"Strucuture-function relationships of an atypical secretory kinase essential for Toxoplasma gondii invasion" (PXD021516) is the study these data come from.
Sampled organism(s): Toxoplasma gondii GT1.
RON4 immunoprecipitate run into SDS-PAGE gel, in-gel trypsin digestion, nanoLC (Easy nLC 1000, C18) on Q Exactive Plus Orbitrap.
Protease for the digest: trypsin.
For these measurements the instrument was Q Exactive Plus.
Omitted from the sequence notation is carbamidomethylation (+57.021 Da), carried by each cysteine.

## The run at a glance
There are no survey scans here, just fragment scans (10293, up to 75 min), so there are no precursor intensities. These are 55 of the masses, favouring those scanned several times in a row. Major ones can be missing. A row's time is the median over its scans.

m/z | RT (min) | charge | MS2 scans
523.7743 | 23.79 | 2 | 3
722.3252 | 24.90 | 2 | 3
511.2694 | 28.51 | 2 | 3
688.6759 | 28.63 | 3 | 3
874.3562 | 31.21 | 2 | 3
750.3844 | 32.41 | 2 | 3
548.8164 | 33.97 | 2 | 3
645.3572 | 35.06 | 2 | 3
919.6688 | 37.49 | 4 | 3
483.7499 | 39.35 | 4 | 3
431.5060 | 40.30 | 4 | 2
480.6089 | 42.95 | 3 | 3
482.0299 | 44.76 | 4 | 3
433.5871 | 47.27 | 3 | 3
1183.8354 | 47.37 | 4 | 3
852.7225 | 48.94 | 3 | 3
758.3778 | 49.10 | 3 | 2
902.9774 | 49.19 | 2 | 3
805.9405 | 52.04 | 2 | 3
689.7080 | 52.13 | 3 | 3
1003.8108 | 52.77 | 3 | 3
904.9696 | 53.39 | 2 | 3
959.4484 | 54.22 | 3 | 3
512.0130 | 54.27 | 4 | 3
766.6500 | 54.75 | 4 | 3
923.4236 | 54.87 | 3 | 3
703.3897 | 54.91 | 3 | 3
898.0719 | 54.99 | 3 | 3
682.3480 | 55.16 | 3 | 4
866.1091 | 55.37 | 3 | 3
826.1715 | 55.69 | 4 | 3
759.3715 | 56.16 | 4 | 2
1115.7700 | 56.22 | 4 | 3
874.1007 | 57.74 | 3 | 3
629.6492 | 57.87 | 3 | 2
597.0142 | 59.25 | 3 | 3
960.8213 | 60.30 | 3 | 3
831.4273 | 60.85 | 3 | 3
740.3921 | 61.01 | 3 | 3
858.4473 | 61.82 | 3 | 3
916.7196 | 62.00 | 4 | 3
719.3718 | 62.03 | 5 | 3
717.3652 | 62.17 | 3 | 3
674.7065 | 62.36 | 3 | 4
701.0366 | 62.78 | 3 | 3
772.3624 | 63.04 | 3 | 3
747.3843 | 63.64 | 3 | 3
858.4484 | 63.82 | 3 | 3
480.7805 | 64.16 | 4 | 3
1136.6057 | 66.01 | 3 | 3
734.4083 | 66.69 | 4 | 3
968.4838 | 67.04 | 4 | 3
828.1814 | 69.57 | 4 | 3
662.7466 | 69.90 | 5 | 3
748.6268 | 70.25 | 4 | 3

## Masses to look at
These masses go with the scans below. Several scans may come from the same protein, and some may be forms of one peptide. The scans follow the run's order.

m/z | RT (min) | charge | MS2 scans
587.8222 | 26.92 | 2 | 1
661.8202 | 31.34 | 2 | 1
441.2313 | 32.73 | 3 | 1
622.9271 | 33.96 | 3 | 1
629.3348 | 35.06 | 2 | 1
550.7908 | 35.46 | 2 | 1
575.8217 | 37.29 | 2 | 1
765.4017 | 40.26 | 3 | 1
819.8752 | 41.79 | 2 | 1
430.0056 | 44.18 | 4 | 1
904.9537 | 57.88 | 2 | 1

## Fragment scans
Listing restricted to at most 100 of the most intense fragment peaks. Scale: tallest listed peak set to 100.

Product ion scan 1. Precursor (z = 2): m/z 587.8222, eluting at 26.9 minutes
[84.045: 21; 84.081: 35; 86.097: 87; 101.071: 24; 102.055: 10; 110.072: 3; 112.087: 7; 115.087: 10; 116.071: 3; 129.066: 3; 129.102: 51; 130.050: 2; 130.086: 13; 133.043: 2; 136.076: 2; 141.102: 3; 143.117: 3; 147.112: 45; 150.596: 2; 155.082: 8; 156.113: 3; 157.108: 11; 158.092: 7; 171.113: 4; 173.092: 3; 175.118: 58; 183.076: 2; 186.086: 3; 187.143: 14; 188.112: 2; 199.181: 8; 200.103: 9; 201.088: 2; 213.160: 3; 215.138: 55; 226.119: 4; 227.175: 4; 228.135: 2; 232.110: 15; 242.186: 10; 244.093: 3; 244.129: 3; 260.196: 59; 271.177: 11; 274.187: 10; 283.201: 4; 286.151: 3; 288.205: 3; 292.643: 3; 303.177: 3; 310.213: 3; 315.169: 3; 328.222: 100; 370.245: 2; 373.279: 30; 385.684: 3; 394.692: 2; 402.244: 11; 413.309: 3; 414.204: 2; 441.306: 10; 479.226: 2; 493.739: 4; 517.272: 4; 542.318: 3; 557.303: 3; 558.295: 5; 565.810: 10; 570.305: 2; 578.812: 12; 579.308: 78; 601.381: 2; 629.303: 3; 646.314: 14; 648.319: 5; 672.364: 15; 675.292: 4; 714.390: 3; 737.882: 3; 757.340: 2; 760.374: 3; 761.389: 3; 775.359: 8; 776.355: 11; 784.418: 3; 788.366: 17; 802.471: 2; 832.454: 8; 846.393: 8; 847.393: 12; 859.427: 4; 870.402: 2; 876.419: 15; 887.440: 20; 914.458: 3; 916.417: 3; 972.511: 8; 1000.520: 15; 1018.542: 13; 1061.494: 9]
Candidates:
1. RGEACTIVLR - 99%
From: CCT-beta (TGGT1_243710, S7UFS3)
Ions assigned: {"immonium E-18": 84.045, "immonium L/I": 86.097, "immonium E": 102.055, "immonium R-17": 112.087, "immonium C(cam)": 133.043, "y1-18": 157.108, "y1-17": 158.092, "y1": 175.118, "y2-17": 271.177, "y2": 288.205, "y3-17": 370.245, "b7-18^2": 385.684, "b7^2": 394.692, "b4": 414.204, "prec-18^2": 578.812, "prec-17^2": 579.308, "b6": 675.292, "a7": 760.374, "b7": 788.366, "y7": 832.454, "b8-17": 870.402, "b8": 887.440, "b9": 1000.520, "y9": 1018.542}
Looks chimeric with: LKDPSTAAQAEEDVQR (3+), giving b2 242.186, y2 303.177, y3 402.244, y4 517.272, y5 646.314, y6 775.359, b8 784.418, y7 846.393

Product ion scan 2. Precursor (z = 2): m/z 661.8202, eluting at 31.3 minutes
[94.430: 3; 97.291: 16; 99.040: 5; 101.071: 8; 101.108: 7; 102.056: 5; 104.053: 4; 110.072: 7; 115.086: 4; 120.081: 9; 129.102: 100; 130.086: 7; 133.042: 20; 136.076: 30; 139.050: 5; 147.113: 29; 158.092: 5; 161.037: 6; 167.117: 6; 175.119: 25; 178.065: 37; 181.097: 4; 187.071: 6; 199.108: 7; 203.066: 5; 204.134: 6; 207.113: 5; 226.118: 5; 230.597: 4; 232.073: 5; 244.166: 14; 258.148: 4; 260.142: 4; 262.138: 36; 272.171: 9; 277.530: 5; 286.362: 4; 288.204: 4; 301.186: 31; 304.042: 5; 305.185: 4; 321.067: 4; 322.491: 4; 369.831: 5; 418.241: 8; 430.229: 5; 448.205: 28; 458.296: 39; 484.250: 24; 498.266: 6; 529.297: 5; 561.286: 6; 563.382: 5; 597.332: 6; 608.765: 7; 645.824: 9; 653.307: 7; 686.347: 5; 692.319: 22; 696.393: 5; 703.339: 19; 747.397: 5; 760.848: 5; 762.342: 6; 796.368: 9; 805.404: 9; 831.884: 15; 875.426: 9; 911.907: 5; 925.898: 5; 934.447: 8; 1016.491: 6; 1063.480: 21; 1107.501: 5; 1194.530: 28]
Candidates:
1. KMEEIMIGEDK - 99%
From: CCT-beta (TGGT1_243710, S7UFS3)
Ions assigned: {"a1": 101.108, "immonium E": 102.056, "immonium M": 104.053, "y1-18": 129.102, "y1-17": 130.086, "y1": 147.113, "b2": 260.142, "y2": 262.138, "y4": 448.205, "y5": 561.286, "prec-17^2": 653.307, "y6": 692.319, "b6": 762.342, "y7": 805.404, "b7": 875.426, "y8": 934.447, "y9": 1063.480, "y10": 1194.530}

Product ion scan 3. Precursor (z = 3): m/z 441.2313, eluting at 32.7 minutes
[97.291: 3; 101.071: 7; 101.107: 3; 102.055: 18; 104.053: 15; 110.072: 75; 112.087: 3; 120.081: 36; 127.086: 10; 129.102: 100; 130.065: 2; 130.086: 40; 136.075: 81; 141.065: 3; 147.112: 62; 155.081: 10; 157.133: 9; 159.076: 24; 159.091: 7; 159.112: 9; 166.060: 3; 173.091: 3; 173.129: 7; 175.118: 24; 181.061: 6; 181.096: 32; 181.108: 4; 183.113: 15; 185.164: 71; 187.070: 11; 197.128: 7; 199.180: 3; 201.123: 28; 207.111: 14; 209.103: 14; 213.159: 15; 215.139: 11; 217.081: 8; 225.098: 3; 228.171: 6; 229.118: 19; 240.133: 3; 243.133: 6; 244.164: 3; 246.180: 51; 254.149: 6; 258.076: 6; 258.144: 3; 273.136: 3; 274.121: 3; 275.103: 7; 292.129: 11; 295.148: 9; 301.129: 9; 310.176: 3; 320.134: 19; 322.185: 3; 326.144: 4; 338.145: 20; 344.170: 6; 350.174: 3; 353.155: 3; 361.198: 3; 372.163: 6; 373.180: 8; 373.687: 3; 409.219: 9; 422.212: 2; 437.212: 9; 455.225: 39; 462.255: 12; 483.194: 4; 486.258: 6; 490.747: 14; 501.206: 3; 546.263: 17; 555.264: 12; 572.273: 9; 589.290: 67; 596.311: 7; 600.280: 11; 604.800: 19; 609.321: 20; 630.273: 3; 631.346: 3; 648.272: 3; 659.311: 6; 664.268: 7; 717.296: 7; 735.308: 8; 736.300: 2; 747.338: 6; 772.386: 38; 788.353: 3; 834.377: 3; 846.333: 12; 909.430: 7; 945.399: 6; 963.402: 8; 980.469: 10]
Candidates:
1. IVEAHYFSEVK - 99%
From: Splicing factor U2AF protein (TGGT1_308920, S7W7M9)
Ions assigned: {"immonium K": 101.107, "immonium E": 102.055, "immonium H": 110.072, "immonium F": 120.081, "y1-18": 129.102, "y1-17": 130.086, "immonium Y": 136.075, "y1": 147.112, "AH-28 internal": 181.108, "a2": 185.164, "VE-28 internal": 201.123, "AH internal": 209.103, "b2": 213.159, "SE internal": 217.081, "y2-18": 228.171, "VE internal": 229.118, "y2": 246.180, "HY-28 internal": 273.136, "HY internal": 301.129, "EAH-18 internal": 320.134, "EAH internal": 338.145, "AHY internal": 372.163, "VEAH internal": 437.212, "y7^2": 455.225, "y4": 462.255, "y8^2": 490.747, "EAHY internal": 501.206, "y9-18^2": 546.263, "y9^2": 555.264, "y10^2": 604.800, "y5": 609.321, "y6": 772.386}

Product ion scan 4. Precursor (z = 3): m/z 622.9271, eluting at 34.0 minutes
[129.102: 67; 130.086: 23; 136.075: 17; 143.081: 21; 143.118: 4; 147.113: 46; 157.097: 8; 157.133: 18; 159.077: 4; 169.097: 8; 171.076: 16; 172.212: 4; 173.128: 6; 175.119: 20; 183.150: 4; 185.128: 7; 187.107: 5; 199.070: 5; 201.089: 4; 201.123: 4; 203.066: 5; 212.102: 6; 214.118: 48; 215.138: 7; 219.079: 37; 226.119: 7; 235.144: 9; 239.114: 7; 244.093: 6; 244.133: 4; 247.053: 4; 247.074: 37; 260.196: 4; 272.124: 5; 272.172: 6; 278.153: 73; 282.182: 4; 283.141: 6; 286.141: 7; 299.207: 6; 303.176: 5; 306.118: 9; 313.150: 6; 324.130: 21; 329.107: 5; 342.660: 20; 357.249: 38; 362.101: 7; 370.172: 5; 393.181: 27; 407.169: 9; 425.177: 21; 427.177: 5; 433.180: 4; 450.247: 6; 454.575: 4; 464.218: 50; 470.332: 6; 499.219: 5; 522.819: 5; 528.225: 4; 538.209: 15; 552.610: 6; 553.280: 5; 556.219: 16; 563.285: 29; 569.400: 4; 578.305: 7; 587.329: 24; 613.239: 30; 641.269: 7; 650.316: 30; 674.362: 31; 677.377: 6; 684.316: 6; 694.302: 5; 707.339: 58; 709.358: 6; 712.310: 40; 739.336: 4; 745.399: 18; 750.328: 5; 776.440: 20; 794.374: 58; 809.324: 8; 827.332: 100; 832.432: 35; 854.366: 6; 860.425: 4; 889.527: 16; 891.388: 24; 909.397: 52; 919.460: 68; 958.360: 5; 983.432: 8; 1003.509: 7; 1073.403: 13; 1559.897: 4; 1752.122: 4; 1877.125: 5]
Candidates:
1. GEHTMGVDMDSGSVADMK - 99%
From: CCT-beta (TGGT1_243710, S7UFS3)
Ions assigned: {"y1-18": 129.102, "y1-17": 130.086, "y1": 147.113, "GV internal": 157.097, "a2": 159.077, "SV-18 internal": 169.097, "SV internal": 187.107, "DS internal": 203.066, "DM-28 internal": 219.079, "HT internal": 239.114, "DM internal": 247.074, "GVD internal": 272.124, "y2": 278.153, "VAD internal": 286.141, "b3-18": 306.118, "b3": 324.130, "DMD internal": 362.101, "y3": 393.181, "b4-18": 407.169, "b4": 425.177, "HTMG internal": 427.177, "y4": 464.218, "a5": 528.225, "b5-18": 538.209, "b5": 556.219, "y5": 563.285, "b6": 613.239, "y6": 650.316, "a7": 684.316, "b7-18": 694.302, "y7": 707.339, "b7": 712.310, "y8": 794.374, "b8-18": 809.324, "b8": 827.332, "y9-18": 891.388, "y9": 909.397, "b10": 1073.403}

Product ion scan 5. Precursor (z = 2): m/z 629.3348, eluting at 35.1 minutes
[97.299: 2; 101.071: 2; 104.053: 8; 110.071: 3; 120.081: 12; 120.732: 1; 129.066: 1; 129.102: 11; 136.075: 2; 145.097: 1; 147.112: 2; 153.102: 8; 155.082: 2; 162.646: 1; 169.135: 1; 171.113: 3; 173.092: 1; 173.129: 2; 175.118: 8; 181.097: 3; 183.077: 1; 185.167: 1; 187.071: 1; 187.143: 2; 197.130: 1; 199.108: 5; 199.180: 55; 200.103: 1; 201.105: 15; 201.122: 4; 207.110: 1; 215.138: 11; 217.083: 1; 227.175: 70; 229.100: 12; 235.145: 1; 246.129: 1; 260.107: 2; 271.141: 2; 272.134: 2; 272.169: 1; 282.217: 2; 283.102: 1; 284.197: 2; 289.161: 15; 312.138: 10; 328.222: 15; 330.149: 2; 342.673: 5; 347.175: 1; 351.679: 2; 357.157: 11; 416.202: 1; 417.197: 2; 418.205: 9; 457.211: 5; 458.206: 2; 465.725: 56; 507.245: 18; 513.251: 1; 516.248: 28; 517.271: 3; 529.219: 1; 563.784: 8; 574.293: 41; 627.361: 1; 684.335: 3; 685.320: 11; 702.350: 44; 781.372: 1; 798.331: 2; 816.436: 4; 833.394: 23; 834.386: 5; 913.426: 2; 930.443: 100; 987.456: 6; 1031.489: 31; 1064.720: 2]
Candidates:
1. ILTPMQGVEGGR - 99%
From: CCT-beta (TGGT1_243710, S7UFS3)
Ions assigned: {"immonium Q": 101.071, "immonium M": 104.053, "TP-28 internal": 171.113, "y1": 175.118, "TP-18 internal": 181.097, "EG internal": 187.071, "LT-28 internal": 187.143, "LT-18 internal": 197.130, "TP internal": 199.108, "a2": 199.180, "PM-28 internal": 201.105, "LT internal": 215.138, "b2": 227.175, "PM internal": 229.100, "MQ internal": 260.107, "y3-17": 272.134, "y3": 289.161, "TPM-18 internal": 312.138, "b3": 328.222, "TPM internal": 330.149, "y7-18^2": 342.673, "y7^2": 351.679, "PMQ internal": 357.157, "y8^2": 417.197, "y4": 418.205, "y9-17^2": 457.211, "TPMQ internal": 458.206, "y9^2": 465.725, "y10-18^2": 507.245, "PMQGV internal": 513.251, "y10^2": 516.248, "y5": 517.271, "y11-18^2": 563.784, "y6": 574.293, "y7-18": 684.335, "y7-17": 685.320, "y7": 702.350, "y8": 833.394, "y9": 930.443, "y10": 1031.489}

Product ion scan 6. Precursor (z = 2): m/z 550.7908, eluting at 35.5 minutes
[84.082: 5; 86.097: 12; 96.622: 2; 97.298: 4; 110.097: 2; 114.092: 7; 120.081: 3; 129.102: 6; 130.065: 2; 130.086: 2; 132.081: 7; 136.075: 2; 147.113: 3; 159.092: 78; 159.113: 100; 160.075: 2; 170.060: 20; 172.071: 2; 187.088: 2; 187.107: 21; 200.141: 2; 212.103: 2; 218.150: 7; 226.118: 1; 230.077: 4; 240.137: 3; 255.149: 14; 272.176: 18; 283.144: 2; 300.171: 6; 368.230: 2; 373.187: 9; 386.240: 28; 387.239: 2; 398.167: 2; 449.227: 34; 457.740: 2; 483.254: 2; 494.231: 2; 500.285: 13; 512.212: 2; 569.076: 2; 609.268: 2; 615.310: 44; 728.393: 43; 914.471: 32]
Candidates:
1. SVWLDNPAAK - 99%
From: CCT-beta (TGGT1_243710, S7UFS3)
Ions assigned: {"immonium K-17": 84.082, "immonium L/I": 86.097, "y1-18": 129.102, "y1-17": 130.086, "y1": 147.113, "immonium W": 159.092, "a2": 159.113, "b2": 187.107, "y2-18": 200.141, "NP internal": 212.103, "y2": 218.150, "DN internal": 230.077, "PAA internal": 240.137, "WL-28 internal": 272.176, "WL internal": 300.171, "y4-18": 368.230, "b3": 373.187, "y4": 386.240, "DNPA internal": 398.167, "y8-17^2": 449.227, "y8^2": 457.740, "y5-17": 483.254, "y5": 500.285, "y6": 615.310, "y7": 728.393, "y8": 914.471}

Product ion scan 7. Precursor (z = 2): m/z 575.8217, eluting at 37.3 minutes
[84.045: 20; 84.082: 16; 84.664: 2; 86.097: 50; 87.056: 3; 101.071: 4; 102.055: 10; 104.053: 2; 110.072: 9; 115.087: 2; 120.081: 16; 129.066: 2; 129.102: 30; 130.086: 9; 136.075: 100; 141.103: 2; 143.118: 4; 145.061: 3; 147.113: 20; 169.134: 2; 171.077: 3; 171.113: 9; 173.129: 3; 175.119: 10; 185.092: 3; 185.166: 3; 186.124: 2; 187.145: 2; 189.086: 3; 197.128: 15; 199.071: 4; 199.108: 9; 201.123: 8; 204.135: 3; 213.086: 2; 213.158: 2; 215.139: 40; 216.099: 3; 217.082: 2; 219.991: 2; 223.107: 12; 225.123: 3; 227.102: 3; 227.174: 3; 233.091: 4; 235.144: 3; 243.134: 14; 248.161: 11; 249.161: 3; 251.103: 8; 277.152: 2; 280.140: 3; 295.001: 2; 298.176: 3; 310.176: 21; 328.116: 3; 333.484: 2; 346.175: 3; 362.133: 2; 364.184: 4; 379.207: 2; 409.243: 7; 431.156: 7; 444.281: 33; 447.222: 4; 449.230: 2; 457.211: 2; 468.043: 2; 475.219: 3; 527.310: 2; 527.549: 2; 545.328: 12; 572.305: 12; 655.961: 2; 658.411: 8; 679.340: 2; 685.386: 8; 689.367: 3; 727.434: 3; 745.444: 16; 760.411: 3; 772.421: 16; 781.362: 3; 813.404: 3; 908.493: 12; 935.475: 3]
Candidates:
1. ELYSLTPVTK - 99%
From: Ribokinase (TGGT1_305030, S7UH56)
Ions assigned: {"immonium E-18": 84.045, "immonium K-17": 84.082, "immonium L/I": 86.097, "a1": 102.055, "y1-18": 129.102, "y1-17": 130.086, "immonium Y": 136.075, "y1": 147.113, "PV-28 internal": 169.134, "TP-28 internal": 171.113, "SL-28 internal": 173.129, "PV internal": 197.128, "TP internal": 199.108, "SL internal": 201.123, "a2": 215.139, "YS-28 internal": 223.107, "b2-18": 225.123, "YS-18 internal": 233.091, "b2": 243.134, "y2": 248.161, "LY-28 internal": 249.161, "YS internal": 251.103, "LY internal": 277.152, "TPV internal": 298.176, "LYS-18 internal": 346.175, "LYS internal": 364.184, "y4": 444.281, "b4-18": 475.219, "y5": 545.328, "y6": 658.411, "y7-18": 727.434, "y7": 745.444}

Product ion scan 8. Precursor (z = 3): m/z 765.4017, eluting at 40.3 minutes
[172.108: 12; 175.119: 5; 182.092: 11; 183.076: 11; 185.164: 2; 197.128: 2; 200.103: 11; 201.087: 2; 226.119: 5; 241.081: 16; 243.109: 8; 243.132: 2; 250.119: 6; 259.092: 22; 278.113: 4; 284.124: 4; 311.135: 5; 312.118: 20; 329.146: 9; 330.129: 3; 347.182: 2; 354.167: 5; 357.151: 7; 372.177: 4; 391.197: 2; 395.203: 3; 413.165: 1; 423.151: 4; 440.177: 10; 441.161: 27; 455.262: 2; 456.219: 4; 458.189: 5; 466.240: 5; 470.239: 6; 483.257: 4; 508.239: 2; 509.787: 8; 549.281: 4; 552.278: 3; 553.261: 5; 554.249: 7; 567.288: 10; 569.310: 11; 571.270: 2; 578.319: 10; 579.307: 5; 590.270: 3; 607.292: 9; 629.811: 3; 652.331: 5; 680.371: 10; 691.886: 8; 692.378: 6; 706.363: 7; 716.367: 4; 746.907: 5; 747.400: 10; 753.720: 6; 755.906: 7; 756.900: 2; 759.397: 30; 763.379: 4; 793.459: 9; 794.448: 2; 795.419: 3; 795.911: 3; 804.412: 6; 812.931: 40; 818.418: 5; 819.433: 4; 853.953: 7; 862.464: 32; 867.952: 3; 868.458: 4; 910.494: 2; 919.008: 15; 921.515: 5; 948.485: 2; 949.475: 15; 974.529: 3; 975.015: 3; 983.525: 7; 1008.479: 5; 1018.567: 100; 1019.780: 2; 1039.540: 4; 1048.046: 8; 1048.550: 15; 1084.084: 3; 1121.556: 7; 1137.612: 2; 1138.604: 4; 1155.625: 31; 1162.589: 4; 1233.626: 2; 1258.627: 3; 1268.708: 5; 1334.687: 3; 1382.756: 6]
Candidates:
1. QAEELVNQNIHPQIITAGYR - 99%
From: CCT-beta (TGGT1_243710, S7UFS3)
Ions assigned: {"a2": 172.108, "y1": 175.119, "b2-18": 182.092, "b2-17": 183.076, "b2": 200.103, "AE internal": 201.087, "PQ internal": 226.119, "EE-18 internal": 241.081, "NQ internal": 243.109, "EL internal": 243.132, "EE internal": 259.092, "b3-18": 311.135, "b3-17": 312.118, "b3": 329.146, "AEE internal": 330.129, "EEL-18 internal": 354.167, "NQN internal": 357.151, "EEL internal": 372.177, "y3": 395.203, "b4-18": 440.177, "b4-17": 441.161, "LVNQ internal": 455.262, "VNQN internal": 456.219, "b4": 458.189, "y4": 466.240, "y9^2": 509.787, "y5-18": 549.281, "b5-18": 553.261, "b5-17": 554.249, "y5": 567.288, "y10-18^2": 569.310, "b5": 571.270, "y10^2": 578.319, "b11-18^2": 629.811, "b6-18": 652.331, "y6": 680.371, "y12^2": 691.886, "y13-18^2": 746.907, "y13-17^2": 747.400, "y13^2": 755.906, "prec-18^3": 759.397, "y7": 793.459, "y14-17^2": 804.412, "y14^2": 812.931, "y15-17^2": 853.953, "y15^2": 862.464, "y16-17^2": 910.494, "y16^2": 919.008, "y8": 921.515, "y17-18^2": 974.529, "y17-17^2": 975.015, "y17^2": 983.525, "b9-18": 1008.479, "y9": 1018.567, "y18-17^2": 1039.540, "y18^2": 1048.046, "y18^2+i": 1048.550, "b10-18": 1121.556, "y10-18": 1137.612, "y10-17": 1138.604, "y10": 1155.625, "y11": 1268.708, "y12": 1382.756}

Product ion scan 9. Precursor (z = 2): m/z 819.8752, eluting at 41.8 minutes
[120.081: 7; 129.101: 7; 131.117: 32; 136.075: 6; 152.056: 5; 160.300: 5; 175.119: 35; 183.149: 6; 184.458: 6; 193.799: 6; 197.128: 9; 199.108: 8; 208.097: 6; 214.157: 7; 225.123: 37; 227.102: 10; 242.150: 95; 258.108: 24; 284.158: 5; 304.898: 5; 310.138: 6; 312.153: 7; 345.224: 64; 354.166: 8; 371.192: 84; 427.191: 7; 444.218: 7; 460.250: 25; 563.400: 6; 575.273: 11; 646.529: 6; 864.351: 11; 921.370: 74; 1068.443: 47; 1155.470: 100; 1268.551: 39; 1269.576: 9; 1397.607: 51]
Candidates:
1. LQEISFGCEDDGLR - 99%
From: CCT-beta (TGGT1_243710, S7UFS3)
Ions assigned: {"immonium F": 120.081, "y1": 175.119, "a2": 214.157, "b2-17": 225.123, "b2": 242.150, "QE internal": 258.108, "y3": 345.224, "b3-17": 354.166, "b3": 371.192, "y4": 460.250, "y5": 575.273, "y7": 864.351, "y8": 921.370, "y9": 1068.443, "y10": 1155.470, "y11": 1268.551, "y12": 1397.607}

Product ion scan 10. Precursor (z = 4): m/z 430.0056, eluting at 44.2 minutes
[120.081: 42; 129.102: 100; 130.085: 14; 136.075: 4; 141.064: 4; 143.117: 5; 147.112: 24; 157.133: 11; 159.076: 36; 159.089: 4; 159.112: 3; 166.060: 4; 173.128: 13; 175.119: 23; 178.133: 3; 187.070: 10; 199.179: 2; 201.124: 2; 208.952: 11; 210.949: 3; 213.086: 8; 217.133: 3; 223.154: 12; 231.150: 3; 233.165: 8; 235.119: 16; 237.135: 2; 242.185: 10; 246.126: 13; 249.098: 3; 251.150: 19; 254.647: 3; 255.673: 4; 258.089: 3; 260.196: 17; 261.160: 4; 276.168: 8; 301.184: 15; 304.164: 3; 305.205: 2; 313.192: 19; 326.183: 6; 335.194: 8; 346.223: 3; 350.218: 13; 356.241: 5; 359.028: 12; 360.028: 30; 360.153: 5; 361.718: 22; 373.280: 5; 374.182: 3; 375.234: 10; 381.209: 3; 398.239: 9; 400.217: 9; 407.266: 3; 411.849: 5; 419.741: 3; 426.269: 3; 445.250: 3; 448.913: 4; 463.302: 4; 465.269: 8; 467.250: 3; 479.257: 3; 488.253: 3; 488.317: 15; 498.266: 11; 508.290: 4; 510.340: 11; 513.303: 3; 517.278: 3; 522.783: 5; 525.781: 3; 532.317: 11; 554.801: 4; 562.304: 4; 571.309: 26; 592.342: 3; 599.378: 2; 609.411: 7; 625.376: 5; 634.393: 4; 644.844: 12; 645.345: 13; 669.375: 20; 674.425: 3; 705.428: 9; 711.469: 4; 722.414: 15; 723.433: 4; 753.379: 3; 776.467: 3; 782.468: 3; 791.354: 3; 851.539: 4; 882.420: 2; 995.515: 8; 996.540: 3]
Candidates:
1. LKEHASSLELVHIIK - 99%
From: CCT-beta (TGGT1_243710, S7UFS3)
Ions assigned: {"y1-18": 129.102, "y1-17": 130.085, "y1": 147.112, "b2": 242.185, "b4^2": 254.647, "y4^2": 255.673, "y2": 260.196, "y5^2": 305.205, "y3": 373.280, "y7^2": 426.269, "b12^3": 448.913, "b9^2": 498.266, "b4": 508.290, "y4": 510.340, "b10^2": 554.801, "b5-17": 562.304, "y5": 609.411, "b7": 753.379, "y7": 851.539, "b9": 995.515}
Looks chimeric with: DKGVIAANLFLK (3+), giving b4 400.217, y3 407.266, b5 513.303, y5 634.393, y6 705.428, y7 776.467

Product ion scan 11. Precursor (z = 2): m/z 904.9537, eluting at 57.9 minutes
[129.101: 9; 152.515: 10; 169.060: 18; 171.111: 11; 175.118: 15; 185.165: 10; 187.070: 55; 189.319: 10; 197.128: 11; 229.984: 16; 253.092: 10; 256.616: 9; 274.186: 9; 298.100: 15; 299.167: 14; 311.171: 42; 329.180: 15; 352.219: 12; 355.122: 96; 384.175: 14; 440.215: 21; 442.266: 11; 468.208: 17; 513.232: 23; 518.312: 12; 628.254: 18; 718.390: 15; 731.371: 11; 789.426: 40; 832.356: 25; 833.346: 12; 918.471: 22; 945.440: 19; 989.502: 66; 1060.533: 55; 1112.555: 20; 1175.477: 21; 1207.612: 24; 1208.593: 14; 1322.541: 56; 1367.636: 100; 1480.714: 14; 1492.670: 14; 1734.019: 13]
Candidates:
1. LSQICFAAEAAEMIVR - 99%
From: CCT-beta (TGGT1_243710, S7UFS3)
Ions assigned: {"y1": 175.118, "y2": 274.186, "b3-18": 311.171, "b3": 329.180, "b4": 442.266, "y4": 518.312, "y6": 718.390, "y7": 789.426, "y8": 918.471, "y9": 989.502, "y10": 1060.533, "y11": 1207.612, "y12": 1367.636, "y13": 1480.714}
Looks chimeric with: EGEGLFDDLGFDHDEL (2+), giving b2 187.070, y4 513.232, y5 628.254, y10 1175.477, y11 1322.541

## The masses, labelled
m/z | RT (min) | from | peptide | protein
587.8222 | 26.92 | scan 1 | RGEACTIVLR | CCT-beta (S7UFS3)
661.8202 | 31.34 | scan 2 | KMEEIMIGEDK | CCT-beta (S7UFS3)
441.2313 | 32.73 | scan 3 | IVEAHYFSEVK | Splicing factor U2AF protein (S7W7M9)
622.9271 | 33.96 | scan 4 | GEHTMGVDMDSGSVADMK | CCT-beta (S7UFS3)
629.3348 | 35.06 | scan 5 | ILTPMQGVEGGR | CCT-beta (S7UFS3)
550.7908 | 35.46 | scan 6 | SVWLDNPAAK | CCT-beta (S7UFS3)
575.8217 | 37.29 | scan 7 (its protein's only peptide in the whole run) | ELYSLTPVTK | Ribokinase (S7UH56) (rests on one peptide)
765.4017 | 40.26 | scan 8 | QAEELVNQNIHPQIITAGYR | CCT-beta (S7UFS3)
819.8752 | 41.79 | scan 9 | LQEISFGCEDDGLR | CCT-beta (S7UFS3)
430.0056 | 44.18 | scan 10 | LKEHASSLELVHIIK | CCT-beta (S7UFS3)
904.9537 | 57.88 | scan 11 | LSQICFAAEAAEMIVR | CCT-beta (S7UFS3)

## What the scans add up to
- Scans 1, 2, 4, 5, 6, 8, 9, 10 and 11: 9 peptides of CCT-beta (TGGT1_243710, S7UFS3). These scans cover residues 50-61, 77-86, 116-135, 145-158, 192-206, 351-361, 370-379, 509-526 and 538-553 of its 568 residues.